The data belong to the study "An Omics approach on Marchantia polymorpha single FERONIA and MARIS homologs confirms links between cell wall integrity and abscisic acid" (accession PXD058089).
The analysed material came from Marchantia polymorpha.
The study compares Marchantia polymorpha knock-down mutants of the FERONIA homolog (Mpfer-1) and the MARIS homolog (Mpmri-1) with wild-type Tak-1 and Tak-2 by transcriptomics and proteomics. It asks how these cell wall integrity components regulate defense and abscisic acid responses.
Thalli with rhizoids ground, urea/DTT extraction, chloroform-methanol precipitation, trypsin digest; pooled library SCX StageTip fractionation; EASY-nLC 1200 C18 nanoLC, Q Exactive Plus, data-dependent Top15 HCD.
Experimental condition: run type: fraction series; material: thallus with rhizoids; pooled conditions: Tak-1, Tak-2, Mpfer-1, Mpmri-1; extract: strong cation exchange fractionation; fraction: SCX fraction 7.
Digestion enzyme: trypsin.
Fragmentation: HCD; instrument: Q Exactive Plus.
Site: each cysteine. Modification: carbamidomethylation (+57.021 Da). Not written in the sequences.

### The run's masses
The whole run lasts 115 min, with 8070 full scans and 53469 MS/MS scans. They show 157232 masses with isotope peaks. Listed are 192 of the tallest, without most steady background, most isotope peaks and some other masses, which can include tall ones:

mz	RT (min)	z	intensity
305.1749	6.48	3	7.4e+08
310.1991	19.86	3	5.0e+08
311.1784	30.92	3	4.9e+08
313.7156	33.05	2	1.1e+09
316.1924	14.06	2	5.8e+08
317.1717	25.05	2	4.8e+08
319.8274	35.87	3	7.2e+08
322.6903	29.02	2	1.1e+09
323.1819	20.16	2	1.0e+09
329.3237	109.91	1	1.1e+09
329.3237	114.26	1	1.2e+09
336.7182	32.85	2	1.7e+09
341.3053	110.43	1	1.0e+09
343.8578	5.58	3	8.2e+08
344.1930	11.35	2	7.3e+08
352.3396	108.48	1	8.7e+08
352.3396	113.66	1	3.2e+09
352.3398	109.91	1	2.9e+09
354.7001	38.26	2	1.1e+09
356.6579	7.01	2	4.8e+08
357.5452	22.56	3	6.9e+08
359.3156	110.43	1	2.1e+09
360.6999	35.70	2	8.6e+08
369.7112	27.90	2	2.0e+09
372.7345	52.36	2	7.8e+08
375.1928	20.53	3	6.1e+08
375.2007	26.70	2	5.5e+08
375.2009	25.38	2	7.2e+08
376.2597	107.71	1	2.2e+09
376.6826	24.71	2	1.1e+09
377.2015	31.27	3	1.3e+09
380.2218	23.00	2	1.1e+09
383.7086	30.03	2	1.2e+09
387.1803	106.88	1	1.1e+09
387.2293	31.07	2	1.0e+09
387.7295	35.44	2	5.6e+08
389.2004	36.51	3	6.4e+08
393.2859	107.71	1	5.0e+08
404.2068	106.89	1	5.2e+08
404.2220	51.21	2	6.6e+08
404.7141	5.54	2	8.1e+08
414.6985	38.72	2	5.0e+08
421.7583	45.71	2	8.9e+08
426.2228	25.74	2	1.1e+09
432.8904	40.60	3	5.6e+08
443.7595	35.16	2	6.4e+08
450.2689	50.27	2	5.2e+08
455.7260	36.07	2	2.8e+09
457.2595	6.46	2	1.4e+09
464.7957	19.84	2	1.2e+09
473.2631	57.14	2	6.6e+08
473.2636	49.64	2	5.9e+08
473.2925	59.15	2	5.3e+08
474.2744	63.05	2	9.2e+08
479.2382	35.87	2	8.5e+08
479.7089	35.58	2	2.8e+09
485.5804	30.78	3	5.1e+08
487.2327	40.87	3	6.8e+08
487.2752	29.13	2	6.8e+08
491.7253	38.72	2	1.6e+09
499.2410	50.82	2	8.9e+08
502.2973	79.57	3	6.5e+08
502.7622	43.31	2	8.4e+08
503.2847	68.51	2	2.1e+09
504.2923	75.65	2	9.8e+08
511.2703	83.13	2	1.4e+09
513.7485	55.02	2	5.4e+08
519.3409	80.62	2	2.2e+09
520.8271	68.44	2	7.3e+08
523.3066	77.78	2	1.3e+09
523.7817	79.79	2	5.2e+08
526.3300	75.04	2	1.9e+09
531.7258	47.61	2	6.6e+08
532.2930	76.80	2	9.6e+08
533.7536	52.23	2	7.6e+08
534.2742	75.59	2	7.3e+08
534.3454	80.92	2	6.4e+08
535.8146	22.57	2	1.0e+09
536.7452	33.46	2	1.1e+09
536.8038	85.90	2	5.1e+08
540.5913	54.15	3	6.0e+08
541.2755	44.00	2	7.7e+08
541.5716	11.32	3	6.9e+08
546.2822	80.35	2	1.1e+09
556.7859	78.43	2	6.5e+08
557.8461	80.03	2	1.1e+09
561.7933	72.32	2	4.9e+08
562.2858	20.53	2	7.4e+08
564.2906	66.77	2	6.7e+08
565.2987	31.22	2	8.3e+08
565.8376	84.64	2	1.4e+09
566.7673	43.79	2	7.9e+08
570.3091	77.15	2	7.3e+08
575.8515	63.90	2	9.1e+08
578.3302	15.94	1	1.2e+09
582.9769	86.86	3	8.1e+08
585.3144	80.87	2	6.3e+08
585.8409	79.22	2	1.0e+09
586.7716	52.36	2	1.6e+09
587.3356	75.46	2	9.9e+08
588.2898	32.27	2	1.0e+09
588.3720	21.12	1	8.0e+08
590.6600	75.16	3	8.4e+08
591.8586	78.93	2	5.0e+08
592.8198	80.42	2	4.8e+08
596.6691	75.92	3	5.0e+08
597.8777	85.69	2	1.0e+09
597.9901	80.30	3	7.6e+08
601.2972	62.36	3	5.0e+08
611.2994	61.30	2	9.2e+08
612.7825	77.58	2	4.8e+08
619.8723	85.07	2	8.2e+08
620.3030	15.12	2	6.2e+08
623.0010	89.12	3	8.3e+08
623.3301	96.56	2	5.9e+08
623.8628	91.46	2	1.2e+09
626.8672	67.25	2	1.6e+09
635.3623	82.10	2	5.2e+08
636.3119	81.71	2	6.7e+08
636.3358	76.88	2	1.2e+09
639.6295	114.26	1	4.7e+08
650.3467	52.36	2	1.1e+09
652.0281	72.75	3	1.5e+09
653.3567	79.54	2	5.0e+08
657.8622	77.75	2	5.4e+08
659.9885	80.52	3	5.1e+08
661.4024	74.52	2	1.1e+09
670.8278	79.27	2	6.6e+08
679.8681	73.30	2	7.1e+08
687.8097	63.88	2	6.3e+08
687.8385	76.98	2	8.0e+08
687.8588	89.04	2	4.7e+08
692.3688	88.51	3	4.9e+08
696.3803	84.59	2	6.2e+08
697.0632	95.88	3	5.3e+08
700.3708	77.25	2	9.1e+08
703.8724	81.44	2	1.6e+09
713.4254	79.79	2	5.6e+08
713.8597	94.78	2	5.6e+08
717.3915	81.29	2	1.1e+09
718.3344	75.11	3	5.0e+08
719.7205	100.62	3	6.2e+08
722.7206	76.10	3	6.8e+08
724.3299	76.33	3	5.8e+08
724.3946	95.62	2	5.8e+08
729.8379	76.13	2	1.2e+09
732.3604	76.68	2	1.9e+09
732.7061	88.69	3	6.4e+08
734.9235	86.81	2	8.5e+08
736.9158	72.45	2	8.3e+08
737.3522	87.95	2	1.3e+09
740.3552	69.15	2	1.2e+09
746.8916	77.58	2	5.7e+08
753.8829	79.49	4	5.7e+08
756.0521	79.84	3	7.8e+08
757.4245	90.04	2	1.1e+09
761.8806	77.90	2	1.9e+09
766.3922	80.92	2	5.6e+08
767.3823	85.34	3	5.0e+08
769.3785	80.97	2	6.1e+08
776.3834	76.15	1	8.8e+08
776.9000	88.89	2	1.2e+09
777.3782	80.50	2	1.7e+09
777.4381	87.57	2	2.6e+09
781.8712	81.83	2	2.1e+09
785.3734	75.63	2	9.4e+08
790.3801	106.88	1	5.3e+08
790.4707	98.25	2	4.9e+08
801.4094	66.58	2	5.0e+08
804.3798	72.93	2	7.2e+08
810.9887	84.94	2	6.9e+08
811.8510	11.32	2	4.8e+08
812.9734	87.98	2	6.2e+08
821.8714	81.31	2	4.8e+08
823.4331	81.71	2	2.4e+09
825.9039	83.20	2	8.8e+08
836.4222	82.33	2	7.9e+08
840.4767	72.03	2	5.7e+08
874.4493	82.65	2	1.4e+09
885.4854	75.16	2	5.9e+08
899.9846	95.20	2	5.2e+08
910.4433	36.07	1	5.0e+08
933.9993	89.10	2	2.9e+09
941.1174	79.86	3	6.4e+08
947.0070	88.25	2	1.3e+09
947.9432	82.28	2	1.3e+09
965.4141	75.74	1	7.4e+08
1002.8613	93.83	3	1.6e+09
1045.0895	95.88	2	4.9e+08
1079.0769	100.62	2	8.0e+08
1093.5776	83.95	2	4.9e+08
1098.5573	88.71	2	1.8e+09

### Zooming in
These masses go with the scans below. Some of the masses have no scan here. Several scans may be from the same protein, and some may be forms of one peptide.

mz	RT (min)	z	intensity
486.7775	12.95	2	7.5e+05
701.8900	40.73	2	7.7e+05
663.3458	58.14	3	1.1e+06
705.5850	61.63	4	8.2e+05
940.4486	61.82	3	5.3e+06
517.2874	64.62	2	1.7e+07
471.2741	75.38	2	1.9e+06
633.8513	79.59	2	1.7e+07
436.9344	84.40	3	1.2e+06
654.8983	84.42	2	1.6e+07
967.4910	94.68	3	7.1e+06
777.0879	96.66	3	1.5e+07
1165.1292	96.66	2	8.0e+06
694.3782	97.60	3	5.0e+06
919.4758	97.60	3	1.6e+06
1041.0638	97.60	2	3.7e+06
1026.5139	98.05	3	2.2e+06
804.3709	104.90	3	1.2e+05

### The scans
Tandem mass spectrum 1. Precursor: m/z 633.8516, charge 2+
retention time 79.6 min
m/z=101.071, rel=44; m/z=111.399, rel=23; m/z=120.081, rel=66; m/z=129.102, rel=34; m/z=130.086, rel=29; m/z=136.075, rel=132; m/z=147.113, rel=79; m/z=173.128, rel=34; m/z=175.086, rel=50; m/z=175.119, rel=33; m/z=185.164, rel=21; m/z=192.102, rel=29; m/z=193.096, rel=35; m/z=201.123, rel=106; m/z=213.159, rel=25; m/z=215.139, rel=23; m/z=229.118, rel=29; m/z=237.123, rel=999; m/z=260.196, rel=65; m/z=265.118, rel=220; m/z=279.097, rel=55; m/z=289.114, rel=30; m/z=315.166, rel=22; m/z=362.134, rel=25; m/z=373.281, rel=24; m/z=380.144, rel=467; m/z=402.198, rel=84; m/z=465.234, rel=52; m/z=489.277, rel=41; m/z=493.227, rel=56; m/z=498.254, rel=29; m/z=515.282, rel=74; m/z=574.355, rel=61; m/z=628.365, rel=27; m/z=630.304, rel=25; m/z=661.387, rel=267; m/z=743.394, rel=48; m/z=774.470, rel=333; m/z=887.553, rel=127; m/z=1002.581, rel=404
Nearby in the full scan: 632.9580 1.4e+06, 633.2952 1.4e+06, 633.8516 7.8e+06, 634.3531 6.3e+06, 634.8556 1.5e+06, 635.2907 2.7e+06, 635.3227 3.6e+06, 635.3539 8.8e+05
Identified fragments:
129.102: y1-H2O
130.086: y1-NH3
136.075: imm. Y
147.113: y1
173.128: int(LS-CO)
201.123: int(LS)
229.118: int(DI)
237.123: a2
260.196: y2
265.118: b2
279.097: int(YD)
289.114: int(SSN)
315.166: int(SNI)
362.134: b3-H2O
373.281: y3
380.144: b3
402.198: int(LSSN)
465.234: a4
493.227: b4
574.355: y5
661.387: y6
774.470: y7
887.553: y8
1002.581: y9
Candidates, best first: {"TYDILSSNIIK": "confident"}
Source protein: GDSL esterase/lipase (AXG93_1154s1020, A0A176WR89)

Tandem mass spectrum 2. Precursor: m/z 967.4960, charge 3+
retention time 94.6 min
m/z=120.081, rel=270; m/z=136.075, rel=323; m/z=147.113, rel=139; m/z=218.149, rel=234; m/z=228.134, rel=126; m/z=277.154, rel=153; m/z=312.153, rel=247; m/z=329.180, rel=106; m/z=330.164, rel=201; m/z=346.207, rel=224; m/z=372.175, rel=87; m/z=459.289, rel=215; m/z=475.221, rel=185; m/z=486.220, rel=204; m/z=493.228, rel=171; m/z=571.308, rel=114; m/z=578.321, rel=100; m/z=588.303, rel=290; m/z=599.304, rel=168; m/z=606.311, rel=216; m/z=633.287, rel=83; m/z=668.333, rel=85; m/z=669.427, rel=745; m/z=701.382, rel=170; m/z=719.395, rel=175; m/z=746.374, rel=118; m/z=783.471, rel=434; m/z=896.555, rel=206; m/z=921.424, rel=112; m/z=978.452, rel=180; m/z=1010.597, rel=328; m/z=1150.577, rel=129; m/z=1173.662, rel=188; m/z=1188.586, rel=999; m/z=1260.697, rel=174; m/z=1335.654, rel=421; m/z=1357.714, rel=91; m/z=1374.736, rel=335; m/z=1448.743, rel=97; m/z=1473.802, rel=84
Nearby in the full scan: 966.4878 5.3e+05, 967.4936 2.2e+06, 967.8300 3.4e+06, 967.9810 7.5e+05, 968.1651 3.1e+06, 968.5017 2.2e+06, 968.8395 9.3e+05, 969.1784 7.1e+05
Identified fragments:
120.081: imm. F
136.075: imm. Y
147.113: y1
218.149: y2
228.134: int(NL)
277.154: int(IY)
312.153: b3-H2O
329.180: y3-NH3
330.164: b3
346.207: y3
459.289: y4
475.221: b4-H2O
493.228: b4
588.303: b5-H2O
606.311: b5
669.427: y6
701.382: b6-H2O
719.395: b6
783.471: y7
896.555: y8
1010.597: y9
1173.662: y10
1260.697: y11
1357.714: y12-NH3
1374.736: y12
1473.802: y13
Candidates, best first: {"ESIYLISTGSNDFVNSYNLNPILQAK": "confident"}
Source protein: GDSL esterase/lipase (AXG93_1154s1020, A0A176WR89)

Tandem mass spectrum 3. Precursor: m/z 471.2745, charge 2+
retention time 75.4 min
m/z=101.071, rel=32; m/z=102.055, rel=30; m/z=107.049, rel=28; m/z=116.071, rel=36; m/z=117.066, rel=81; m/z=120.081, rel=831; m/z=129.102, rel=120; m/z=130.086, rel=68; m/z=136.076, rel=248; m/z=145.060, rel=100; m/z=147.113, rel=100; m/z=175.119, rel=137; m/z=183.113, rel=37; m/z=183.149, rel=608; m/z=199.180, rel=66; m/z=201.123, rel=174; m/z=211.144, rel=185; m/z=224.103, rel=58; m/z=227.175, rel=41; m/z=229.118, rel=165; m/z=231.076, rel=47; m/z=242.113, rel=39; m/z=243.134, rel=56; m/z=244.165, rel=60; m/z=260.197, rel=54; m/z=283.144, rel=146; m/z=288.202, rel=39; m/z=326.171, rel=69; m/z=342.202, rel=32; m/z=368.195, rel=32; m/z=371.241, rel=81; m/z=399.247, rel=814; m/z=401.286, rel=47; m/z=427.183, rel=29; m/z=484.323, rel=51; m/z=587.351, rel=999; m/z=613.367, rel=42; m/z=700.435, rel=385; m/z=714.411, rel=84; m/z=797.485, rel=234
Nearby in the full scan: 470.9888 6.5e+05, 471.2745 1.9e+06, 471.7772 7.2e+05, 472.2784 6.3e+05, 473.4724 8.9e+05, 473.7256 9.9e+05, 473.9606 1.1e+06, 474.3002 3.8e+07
Identified fragments:
117.066: a2
145.060: b2
175.119: y1
183.149: int(PI-CO)
199.180: int(LI-CO)
201.123: int(ID-CO)
211.144: int(PI)
224.103: b3-H2O
227.175: int(LI)
229.118: int(ID)
242.113: b3
288.202: y2
326.171: int(PID)
399.247: y7++
401.286: y3
587.351: y5
700.435: y6
797.485: y7
Candidates, best first: {"GSPIDALIR": "confident"}
Source protein: SRP54-type proteins GTP-binding domain-containing protein (AXG93_2374s1200, A0A176WI44)

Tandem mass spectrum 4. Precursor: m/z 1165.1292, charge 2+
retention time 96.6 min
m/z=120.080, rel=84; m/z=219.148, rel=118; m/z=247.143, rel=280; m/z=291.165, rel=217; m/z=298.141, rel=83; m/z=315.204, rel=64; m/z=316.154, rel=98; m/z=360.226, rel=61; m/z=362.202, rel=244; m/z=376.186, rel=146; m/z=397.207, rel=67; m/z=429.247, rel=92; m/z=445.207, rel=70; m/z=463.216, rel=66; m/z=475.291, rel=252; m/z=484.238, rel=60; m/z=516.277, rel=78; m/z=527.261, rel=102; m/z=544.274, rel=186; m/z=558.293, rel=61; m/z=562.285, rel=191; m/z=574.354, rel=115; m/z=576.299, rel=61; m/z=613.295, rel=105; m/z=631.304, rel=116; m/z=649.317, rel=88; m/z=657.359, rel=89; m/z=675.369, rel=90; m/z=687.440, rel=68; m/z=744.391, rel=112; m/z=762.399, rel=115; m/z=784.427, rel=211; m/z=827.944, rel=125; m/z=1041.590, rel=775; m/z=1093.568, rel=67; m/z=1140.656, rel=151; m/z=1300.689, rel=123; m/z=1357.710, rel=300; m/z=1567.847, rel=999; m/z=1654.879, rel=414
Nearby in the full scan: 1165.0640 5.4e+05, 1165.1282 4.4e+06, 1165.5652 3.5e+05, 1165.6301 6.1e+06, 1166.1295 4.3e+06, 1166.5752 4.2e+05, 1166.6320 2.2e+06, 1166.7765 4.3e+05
Identified fragments:
120.080: imm. F
219.148: a2
247.143: b2
291.165: y3
360.226: b3
362.202: y4
376.186: int(FID)
463.216: int(FIDS)
527.261: int(PLGCV)
544.274: b5-H2O
562.285: b5
574.354: y6
657.359: b6-H2O
675.369: b6
687.440: y7
744.391: b7-H2O
762.399: b7
784.427: y15++
827.944: y16++
1041.590: y10
1140.656: y11
1300.689: y12
1357.710: y13
1567.847: y15
1654.879: y16
Candidates, best first: {"VFIDSLSPLGCVPEQLVLAGSK": "confident"}
Source protein: GDSL esterase/lipase (AXG93_1154s1020, A0A176WR89)

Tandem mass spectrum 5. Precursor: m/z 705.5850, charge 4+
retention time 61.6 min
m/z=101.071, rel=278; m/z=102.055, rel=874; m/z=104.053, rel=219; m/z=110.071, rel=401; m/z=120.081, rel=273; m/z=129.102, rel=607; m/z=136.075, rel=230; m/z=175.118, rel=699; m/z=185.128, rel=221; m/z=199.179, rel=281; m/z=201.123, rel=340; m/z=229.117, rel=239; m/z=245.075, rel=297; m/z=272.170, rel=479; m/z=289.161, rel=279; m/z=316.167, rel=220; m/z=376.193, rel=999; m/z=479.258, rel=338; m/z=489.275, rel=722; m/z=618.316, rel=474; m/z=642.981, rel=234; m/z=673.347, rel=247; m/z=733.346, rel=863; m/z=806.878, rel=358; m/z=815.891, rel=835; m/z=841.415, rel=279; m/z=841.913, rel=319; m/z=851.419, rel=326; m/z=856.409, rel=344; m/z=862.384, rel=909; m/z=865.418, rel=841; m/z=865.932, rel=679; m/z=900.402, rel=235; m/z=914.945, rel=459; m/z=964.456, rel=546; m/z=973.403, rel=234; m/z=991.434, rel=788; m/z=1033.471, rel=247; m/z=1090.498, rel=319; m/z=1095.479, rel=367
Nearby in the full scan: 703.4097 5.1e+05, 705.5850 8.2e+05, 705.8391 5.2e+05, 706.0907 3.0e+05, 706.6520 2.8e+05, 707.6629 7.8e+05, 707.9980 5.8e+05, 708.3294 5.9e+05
Identified fragments:
101.071: imm. Q
102.055: a1
110.071: imm. H
175.118: y1
201.123: int(LS)
229.117: int(EV)
245.075: int(ED)
289.161: y2
376.193: y3
479.258: b4
489.275: y4
618.316: y5
733.346: y6
806.878: b15-H2O++
815.891: b15++
856.409: b16-H2O++
862.384: y7
865.418: b16++
914.945: b17++
973.403: y8-H2O
991.434: y8
1090.498: y9
Candidates, best first: {"ELVHPQAEEKPDAGEVVEEDELSNR": "probable"}
Source protein: Carbohydrate kinase FGGY C-terminal domain-containing protein (AXG93_4875s1270, A0A176WMM6)

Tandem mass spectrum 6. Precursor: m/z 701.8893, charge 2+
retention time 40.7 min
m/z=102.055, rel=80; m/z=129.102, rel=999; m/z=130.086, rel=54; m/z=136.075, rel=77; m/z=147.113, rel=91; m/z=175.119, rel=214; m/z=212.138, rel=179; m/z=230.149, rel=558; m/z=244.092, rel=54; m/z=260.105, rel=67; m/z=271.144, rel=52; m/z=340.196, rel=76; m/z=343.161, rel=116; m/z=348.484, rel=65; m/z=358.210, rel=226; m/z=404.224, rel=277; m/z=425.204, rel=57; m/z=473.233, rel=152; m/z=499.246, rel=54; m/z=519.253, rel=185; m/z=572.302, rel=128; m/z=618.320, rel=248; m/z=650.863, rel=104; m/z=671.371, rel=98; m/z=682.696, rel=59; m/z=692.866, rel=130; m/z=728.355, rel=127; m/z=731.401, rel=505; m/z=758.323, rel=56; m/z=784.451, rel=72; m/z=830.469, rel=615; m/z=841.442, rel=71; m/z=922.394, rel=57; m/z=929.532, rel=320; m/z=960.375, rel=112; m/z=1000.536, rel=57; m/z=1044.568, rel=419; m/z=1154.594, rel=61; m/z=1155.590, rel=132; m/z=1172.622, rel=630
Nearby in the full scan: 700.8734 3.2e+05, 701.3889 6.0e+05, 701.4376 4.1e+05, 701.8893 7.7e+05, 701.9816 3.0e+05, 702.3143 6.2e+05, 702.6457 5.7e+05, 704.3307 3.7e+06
Identified fragments:
175.119: y1
212.138: b2-H2O
230.149: b2
244.092: int(QD)
340.196: b3-H2O
343.161: int(QDV)
358.210: b3
404.224: y4
473.233: b4
519.253: y5
572.302: b5
618.320: y6
650.863: y12++
671.371: b6
692.866: parent-NH3++
731.401: y7
784.451: b7
830.469: y8
929.532: y9
1044.568: y10
1155.590: y11-NH3
1172.622: y11
Candidates, best first: {"TKQDVVLVDTAGR with an M+1 precursor": "confident"}
Source protein: SRP54-type proteins GTP-binding domain-containing protein (AXG93_2374s1200, A0A176WI44)

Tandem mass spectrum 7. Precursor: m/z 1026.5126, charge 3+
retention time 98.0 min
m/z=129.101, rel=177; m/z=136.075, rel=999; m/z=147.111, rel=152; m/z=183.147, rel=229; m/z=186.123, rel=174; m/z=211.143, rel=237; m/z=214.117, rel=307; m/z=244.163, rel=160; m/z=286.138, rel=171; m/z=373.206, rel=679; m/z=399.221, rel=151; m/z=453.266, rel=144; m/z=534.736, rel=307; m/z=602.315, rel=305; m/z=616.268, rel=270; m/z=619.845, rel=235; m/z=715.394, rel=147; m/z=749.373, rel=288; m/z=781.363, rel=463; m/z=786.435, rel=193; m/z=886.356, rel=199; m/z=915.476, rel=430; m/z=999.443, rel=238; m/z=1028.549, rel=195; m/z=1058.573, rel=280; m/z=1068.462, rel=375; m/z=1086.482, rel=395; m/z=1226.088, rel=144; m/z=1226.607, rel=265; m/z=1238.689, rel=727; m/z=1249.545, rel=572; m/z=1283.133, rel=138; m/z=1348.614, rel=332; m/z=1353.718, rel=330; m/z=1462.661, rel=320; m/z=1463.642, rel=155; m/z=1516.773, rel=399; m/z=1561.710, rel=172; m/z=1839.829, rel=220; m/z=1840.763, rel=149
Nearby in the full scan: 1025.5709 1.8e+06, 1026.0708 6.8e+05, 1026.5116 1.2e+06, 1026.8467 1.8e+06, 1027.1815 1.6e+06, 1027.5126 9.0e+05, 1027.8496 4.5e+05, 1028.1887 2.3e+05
Identified fragments:
129.101: y1-H2O
136.075: imm. Y
147.111: y1
183.147: int(PL-CO)
186.123: int(VN-CO)
211.143: int(PL)
214.117: int(VN)
373.206: y3
453.266: int(PLLE)
534.736: b9-H2O++
602.315: y5
616.268: b10-H2O++
619.845: y11++
715.394: y6
781.363: b13++
786.435: y7
886.356: b7
915.476: y8
999.443: b8
1028.549: y9
1068.462: b9-H2O
1086.482: b9
1226.607: y21-H2O++
1238.689: y11
1249.545: b10
1348.614: b11
1353.718: y12
1462.661: b12
1516.773: y13
1561.710: b13
1839.829: b15
Candidates, best first: {"(-17.03)-QQRPDYDLSYVNVYDPLLEAITQPEK": "confident"}
Source protein: GDSL esterase/lipase (AXG93_1154s1020, A0A176WR89)

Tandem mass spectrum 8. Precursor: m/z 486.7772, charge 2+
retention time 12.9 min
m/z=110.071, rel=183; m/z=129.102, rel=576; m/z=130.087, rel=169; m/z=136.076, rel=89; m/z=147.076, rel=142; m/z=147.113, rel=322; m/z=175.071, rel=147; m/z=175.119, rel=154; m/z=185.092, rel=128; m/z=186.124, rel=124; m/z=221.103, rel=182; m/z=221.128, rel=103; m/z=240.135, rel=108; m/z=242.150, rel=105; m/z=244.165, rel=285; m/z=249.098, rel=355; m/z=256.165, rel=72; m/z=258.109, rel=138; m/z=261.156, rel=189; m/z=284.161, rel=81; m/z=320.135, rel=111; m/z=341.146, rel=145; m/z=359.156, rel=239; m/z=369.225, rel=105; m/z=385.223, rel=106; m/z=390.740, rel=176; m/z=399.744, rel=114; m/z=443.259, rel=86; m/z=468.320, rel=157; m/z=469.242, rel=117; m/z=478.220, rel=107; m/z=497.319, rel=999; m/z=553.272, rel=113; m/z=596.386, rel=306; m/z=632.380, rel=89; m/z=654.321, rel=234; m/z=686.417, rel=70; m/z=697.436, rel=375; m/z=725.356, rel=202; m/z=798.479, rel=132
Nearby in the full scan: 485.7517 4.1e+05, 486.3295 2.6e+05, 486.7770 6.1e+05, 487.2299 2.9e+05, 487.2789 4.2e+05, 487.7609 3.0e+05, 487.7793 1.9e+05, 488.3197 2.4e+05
Identified fragments:
129.102: y1-H2O
130.087: y1-NH3
147.076: a2
147.113: y1
175.071: b2
244.165: y2
258.109: b3-H2O
359.156: b4-H2O
390.740: y7-H2O++
399.744: y7++
443.259: y8++
497.319: y4
596.386: y5
697.436: y6
798.479: y7
Candidates, best first: {"SSTTVPRPK": "confident"}
Source protein: Carbohydrate kinase FGGY C-terminal domain-containing protein (AXG93_4875s1270, A0A176WMM6)

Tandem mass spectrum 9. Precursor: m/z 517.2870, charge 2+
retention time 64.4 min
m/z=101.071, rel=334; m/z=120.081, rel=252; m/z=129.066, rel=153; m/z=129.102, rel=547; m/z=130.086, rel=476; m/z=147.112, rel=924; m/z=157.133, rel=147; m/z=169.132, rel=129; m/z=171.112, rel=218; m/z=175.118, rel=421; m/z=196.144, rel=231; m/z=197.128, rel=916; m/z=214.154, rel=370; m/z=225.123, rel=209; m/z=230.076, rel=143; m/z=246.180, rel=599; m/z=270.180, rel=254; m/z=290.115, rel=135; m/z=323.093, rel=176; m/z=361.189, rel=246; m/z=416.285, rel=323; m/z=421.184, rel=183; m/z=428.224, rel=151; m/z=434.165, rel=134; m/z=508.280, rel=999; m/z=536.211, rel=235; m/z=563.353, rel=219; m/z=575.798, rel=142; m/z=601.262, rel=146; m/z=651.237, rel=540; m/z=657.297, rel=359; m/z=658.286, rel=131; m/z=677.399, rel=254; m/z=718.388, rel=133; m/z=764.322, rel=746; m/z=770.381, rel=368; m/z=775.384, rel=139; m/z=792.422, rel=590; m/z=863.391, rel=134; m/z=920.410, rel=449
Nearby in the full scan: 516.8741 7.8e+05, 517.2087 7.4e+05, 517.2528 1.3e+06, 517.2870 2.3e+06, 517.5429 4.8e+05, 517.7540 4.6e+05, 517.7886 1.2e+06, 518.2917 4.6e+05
Identified fragments:
101.071: a1
120.081: imm. F
129.102: y1-H2O
130.086: y1-NH3
147.112: y1
171.112: int(GI)
214.154: a2
225.123: b2-NH3
230.076: int(DN)
246.180: y2
270.180: int(GIV)
416.285: y4
434.165: int(DNFG)
508.280: parent-H2O++
563.353: y5
601.262: b5-NH3
657.297: b6-H2O
658.286: b6-NH3
677.399: y6
770.381: b7-H2O
792.422: y7
Candidates, best first: {"QLDNFGIVK": "confident"}
Source protein: GDSL esterase/lipase (AXG93_1154s1020, A0A176WR89)

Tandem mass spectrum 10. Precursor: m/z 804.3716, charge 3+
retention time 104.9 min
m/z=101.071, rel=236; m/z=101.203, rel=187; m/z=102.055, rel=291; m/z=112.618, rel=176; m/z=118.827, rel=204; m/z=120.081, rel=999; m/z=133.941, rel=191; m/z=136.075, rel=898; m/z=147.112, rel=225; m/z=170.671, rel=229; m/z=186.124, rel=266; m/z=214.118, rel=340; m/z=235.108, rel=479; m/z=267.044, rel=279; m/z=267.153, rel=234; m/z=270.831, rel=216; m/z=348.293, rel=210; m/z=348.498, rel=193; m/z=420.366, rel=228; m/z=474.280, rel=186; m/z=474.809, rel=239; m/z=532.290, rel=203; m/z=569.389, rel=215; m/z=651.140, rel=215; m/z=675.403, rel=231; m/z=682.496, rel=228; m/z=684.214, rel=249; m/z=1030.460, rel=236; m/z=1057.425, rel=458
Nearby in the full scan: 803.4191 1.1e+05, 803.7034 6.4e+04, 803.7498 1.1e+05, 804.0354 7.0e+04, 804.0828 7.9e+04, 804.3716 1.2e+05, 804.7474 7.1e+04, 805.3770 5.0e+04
Identified fragments: -
Candidates, best first: no peptide assigned

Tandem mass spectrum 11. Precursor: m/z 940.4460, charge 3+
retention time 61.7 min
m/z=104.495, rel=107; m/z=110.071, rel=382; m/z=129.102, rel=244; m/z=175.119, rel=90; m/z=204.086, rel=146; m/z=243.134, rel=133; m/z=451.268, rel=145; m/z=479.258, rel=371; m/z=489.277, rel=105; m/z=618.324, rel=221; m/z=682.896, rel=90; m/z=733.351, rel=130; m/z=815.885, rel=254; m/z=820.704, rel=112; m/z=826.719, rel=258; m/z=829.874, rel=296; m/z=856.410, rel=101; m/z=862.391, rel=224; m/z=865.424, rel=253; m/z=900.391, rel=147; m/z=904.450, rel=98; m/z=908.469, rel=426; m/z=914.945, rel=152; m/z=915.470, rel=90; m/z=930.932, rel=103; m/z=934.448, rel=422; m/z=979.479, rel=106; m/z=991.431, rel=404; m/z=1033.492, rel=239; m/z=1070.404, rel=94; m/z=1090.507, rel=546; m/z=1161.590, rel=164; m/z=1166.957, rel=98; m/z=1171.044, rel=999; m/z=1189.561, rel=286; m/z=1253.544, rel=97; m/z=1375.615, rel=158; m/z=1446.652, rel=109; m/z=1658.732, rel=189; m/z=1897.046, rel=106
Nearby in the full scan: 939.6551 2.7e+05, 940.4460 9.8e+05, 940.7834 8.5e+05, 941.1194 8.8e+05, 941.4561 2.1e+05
Same neutral mass as scan 5, in a different charge state and at about the same time. Recurring here: that scan's b17++, y1, y4, y5, y6, y7, y8 and y9.
Identified fragments:
110.071: imm. H
175.119: y1
243.134: b2
451.268: a4
479.258: b4
489.277: y4
618.324: y5
733.351: y6
815.885: b15++
826.719: y22+++
829.874: y15++
856.410: b16-H2O++
862.391: y7
865.424: b16++
904.450: b8
914.945: b17++
934.448: parent-H2O+++
979.479: b18++
991.431: y8
1033.492: b9
1090.507: y9
1161.590: b10
1171.044: y21++
1189.561: y10
1375.615: y12
1446.652: y13
1658.732: y15
Candidates, best first: {"ELVHPQAEEKPDAGEVVEEDELSNR": "confident"}
Source protein: Carbohydrate kinase FGGY C-terminal domain-containing protein (AXG93_4875s1270, A0A176WMM6)

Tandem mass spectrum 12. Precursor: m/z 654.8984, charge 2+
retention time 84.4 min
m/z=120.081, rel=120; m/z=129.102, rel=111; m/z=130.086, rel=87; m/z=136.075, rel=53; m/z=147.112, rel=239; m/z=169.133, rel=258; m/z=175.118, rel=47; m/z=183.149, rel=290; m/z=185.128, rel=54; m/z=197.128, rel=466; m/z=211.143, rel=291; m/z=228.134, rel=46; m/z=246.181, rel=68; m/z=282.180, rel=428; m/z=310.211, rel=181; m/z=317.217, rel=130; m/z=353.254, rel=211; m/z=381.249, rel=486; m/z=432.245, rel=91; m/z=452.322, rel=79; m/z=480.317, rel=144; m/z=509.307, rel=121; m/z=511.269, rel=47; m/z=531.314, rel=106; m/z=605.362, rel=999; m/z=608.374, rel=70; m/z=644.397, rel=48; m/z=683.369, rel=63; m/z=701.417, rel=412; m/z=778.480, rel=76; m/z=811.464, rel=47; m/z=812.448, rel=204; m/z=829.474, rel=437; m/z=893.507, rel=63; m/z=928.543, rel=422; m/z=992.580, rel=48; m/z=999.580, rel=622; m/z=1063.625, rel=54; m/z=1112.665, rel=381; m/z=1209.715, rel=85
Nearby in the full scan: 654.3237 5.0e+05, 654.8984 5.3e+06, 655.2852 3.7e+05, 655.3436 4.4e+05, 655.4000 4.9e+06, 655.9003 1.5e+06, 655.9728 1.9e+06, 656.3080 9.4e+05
Identified fragments:
129.102: y1-H2O
130.086: y1-NH3
147.112: y1
169.133: a2
183.149: int(PL-CO)
185.128: int(LA)
197.128: b2
211.143: int(PL)
228.134: int(VQ)
246.181: y2
282.180: int(PLA)
310.211: b3
317.217: y3
353.254: a4
381.249: b4
432.245: y4
452.322: a5
480.317: b5
509.307: int(PLAVQ)
531.314: y5
605.362: y12++
608.374: b6
644.397: y6
701.417: y7
778.480: b8
811.464: y8-H2O
812.448: y8-NH3
829.474: y8
928.543: y9
992.580: b10
999.580: y10
1112.665: y11
1209.715: y12
Candidates, best first: {"VPLAVQGIVDAVK": "confident"}
Source protein: GDSL esterase/lipase (MARPO_0077s0034, A0A2R6WLI3)

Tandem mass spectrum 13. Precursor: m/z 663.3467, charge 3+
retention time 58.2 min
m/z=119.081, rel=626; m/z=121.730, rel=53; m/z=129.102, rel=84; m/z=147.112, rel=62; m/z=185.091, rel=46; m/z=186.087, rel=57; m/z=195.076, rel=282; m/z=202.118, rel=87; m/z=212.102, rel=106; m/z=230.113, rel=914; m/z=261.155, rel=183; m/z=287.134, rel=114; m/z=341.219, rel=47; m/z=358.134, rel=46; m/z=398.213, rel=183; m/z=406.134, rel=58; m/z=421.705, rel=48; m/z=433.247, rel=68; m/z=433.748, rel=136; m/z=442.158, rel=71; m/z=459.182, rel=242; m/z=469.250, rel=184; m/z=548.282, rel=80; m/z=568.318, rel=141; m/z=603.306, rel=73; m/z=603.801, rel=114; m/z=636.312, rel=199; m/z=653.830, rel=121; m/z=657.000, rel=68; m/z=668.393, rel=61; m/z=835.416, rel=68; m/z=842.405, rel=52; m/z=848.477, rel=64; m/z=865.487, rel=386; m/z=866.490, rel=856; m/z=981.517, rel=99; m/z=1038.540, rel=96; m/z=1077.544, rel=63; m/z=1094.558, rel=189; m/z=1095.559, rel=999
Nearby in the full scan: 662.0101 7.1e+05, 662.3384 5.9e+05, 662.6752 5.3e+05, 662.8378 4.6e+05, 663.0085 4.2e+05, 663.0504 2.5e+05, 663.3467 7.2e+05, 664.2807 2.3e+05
Identified fragments:
129.102: y1-H2O
147.112: y1
185.091: b2
341.219: y3
421.705: y7++
548.282: y10-H2O++
842.405: y7
Candidates, best first: {"SPVLQHVGGALSPEM(+15.99)QPPK": "possible"}
Source protein: Carbohydrate kinase FGGY C-terminal domain-containing protein (AXG93_4875s1270, A0A176WMM6), if the peptide is right

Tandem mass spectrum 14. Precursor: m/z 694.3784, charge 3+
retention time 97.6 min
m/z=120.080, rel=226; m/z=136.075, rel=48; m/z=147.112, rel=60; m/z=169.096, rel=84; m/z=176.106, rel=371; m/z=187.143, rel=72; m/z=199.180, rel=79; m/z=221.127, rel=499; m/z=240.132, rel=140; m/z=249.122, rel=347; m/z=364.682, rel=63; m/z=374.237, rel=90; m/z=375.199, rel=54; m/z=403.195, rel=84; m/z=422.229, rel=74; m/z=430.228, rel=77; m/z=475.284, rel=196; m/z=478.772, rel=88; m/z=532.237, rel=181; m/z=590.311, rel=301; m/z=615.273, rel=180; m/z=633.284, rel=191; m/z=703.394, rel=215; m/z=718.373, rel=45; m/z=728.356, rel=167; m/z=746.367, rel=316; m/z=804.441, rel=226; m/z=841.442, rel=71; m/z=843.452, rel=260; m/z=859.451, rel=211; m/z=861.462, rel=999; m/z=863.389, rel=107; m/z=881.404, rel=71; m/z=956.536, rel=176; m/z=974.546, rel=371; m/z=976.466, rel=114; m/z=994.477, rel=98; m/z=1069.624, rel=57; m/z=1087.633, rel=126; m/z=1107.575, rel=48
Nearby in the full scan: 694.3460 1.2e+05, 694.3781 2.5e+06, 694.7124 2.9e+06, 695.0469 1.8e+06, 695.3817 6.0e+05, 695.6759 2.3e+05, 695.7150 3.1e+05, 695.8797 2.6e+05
Identified fragments:
120.080: imm. F
136.075: imm. Y
147.112: y1
169.096: int(PA)
221.127: a2
240.132: int(PAA)
249.122: b2
374.237: y3
403.195: int(PAAY)
422.229: y8-H2O++
475.284: y4
478.772: y9-H2O++
532.237: int(PAAYE)
590.311: y5
633.284: int(PAAYET)
703.394: y6
804.441: y7
843.452: y8-H2O
861.462: y8
863.389: b8-H2O
881.404: b8
956.536: y9-H2O
974.546: y9
976.466: b9-H2O
994.477: b9
1069.624: y10-H2O
1087.633: y10
1107.575: b10
Candidates, best first: {"FTPAAYETLLLGTIDTNLK": "confident"}
Source protein: GDSL esterase/lipase (AXG93_1154s1020, A0A176WR89)

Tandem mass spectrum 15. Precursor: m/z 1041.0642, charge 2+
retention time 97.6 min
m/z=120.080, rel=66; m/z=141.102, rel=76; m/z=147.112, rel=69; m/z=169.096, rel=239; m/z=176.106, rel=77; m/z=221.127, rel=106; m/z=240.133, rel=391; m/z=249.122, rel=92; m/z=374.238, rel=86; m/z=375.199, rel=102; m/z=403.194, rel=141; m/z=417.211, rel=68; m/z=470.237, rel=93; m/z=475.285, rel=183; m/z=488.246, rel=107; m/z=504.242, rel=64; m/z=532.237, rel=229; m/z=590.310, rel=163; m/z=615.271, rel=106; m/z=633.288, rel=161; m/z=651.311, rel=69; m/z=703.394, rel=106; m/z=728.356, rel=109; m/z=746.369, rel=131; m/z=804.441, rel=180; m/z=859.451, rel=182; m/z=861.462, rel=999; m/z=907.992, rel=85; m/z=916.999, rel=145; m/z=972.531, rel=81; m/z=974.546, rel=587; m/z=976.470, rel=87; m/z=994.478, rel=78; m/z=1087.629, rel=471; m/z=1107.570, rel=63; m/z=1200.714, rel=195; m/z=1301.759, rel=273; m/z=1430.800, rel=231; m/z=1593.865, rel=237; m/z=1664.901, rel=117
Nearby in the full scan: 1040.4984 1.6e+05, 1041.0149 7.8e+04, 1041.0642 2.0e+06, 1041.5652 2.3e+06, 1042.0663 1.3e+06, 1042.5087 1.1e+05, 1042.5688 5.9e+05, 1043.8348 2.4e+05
Same neutral mass as scan 14, in a different charge state and at about the same time. The peaks in common include that scan's y3, y4, y5, y6, y7, y8, y9 and y10.
Identified fragments:
120.080: imm. F
141.102: int(PA-CO)
147.112: y1
169.096: int(PA)
221.127: a2
240.133: int(PAA)
249.122: b2
374.238: y3
403.194: int(PAAY)
417.211: b4
470.237: b5-H2O
475.285: y4
488.246: b5
532.237: int(PAAYE)
590.310: y5
633.288: int(PAAYET)
651.311: b6
703.394: y6
804.441: y7
861.462: y8
907.992: y17-H2O++
916.999: y17++
974.546: y9
976.470: b9-H2O
994.478: b9
1087.629: y10
1107.570: b10
1200.714: y11
1301.759: y12
1430.800: y13
1593.865: y14
1664.901: y15
Candidates, best first: {"FTPAAYETLLLGTIDTNLK": "confident"}
Source protein: GDSL esterase/lipase (AXG93_1154s1020, A0A176WR89)

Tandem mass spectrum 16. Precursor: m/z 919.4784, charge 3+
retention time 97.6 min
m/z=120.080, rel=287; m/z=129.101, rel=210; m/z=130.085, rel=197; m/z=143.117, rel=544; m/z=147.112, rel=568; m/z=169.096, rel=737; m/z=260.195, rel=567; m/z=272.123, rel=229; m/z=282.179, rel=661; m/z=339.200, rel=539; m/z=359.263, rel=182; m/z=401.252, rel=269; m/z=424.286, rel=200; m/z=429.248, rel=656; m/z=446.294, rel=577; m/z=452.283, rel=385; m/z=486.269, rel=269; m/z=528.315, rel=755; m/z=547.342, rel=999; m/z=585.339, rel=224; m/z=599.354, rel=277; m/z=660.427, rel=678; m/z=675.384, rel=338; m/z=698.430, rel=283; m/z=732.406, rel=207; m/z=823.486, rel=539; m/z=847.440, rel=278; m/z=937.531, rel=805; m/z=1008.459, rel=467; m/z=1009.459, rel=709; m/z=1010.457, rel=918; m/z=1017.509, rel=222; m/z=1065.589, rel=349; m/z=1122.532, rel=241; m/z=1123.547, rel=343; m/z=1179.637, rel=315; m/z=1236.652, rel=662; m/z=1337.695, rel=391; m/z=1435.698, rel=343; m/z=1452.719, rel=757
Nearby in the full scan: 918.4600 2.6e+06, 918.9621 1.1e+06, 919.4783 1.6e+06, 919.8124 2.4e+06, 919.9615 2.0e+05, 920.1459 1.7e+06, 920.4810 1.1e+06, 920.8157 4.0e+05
Identified fragments:
120.080: imm. F
129.101: y1-H2O
130.085: y1-NH3
143.117: a2
147.112: y1
169.096: int(PA)
260.195: y2
282.179: int(IPA)
339.200: b4
359.263: y3
424.286: a5
429.248: int(PALF)
446.294: y4
452.283: b5
528.315: int(PALFV)
547.342: y5
599.354: b6
660.427: y6
675.384: int(PALFVF)
823.486: y7
937.531: y8
1065.589: y9
1179.637: y10
1236.652: y11
1337.695: y12
1435.698: y13-NH3
1452.719: y13
Candidates, best first: {"GIPALFVFGDSTVDTGNQNYITSVIK": "confident"}
Source protein: GDSL esterase/lipase (AXG93_1154s1020, A0A176WR89)

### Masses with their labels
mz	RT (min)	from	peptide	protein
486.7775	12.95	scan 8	SSTTVPRPK	Carbohydrate kinase FGGY C-terminal domain-containing protein (A0A176WMM6)
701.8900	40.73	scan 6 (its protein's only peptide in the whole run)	TKQDVVLVDTAGR with an M+1 precursor	SRP54-type proteins GTP-binding domain-containing protein (A0A176WI44) (rests on one peptide)
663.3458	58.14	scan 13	SPVLQHVGGALSPEM(+15.99)QPPK (uncertain)	Carbohydrate kinase FGGY C-terminal domain-containing protein (A0A176WMM6), if the peptide is right
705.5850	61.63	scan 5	ELVHPQAEEKPDAGEVVEEDELSNR	Carbohydrate kinase FGGY C-terminal domain-containing protein (A0A176WMM6)
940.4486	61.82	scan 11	ELVHPQAEEKPDAGEVVEEDELSNR	Carbohydrate kinase FGGY C-terminal domain-containing protein (A0A176WMM6)
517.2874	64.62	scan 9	QLDNFGIVK	GDSL esterase/lipase (A0A176WR89)
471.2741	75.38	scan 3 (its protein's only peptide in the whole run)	GSPIDALIR	SRP54-type proteins GTP-binding domain-containing protein (A0A176WI44) (rests on one peptide)
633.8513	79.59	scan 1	TYDILSSNIIK	GDSL esterase/lipase (A0A176WR89)
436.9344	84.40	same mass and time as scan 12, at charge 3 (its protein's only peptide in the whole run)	VPLAVQGIVDAVK	GDSL esterase/lipase (A0A2R6WLI3) (rests on one peptide)
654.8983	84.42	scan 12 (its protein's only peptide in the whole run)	VPLAVQGIVDAVK	GDSL esterase/lipase (A0A2R6WLI3) (rests on one peptide)
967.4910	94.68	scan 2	ESIYLISTGSNDFVNSYNLNPILQAK	GDSL esterase/lipase (A0A176WR89)
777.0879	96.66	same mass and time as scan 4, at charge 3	VFIDSLSPLGCVPEQLVLAGSK	GDSL esterase/lipase (A0A176WR89)
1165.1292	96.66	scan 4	VFIDSLSPLGCVPEQLVLAGSK	GDSL esterase/lipase (A0A176WR89)
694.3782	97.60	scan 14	FTPAAYETLLLGTIDTNLK	GDSL esterase/lipase (A0A176WR89)
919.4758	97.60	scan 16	GIPALFVFGDSTVDTGNQNYITSVIK	GDSL esterase/lipase (A0A176WR89)
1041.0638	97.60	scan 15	FTPAAYETLLLGTIDTNLK	GDSL esterase/lipase (A0A176WR89)
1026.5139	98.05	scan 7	(-17.03)-QQRPDYDLSYVNVYDPLLEAITQPEK	GDSL esterase/lipase (A0A176WR89)
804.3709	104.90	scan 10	not assigned	-

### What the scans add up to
- Scans 1, 2, 4, 7, 9, 14, 15 and 16: 7 peptides of GDSL esterase/lipase (AXG93_1154s1020, A0A176WR89). These scans cover residues 30-55, 135-143, 161-205, 215-236, 264-289 and 336-346 of its 365 residues.
- Scans 3 and 6: 2 peptides of SRP54-type proteins GTP-binding domain-containing protein (AXG93_2374s1200, A0A176WI44). These scans cover residues 27-35 and 516-528 of its 641 residues.
- Scans 5, 8 and 11: 2 peptides of Carbohydrate kinase FGGY C-terminal domain-containing protein (AXG93_4875s1270, A0A176WMM6). These scans cover residues 95-103 and 372-396 of its 666 residues. Scan 13 may belong here too.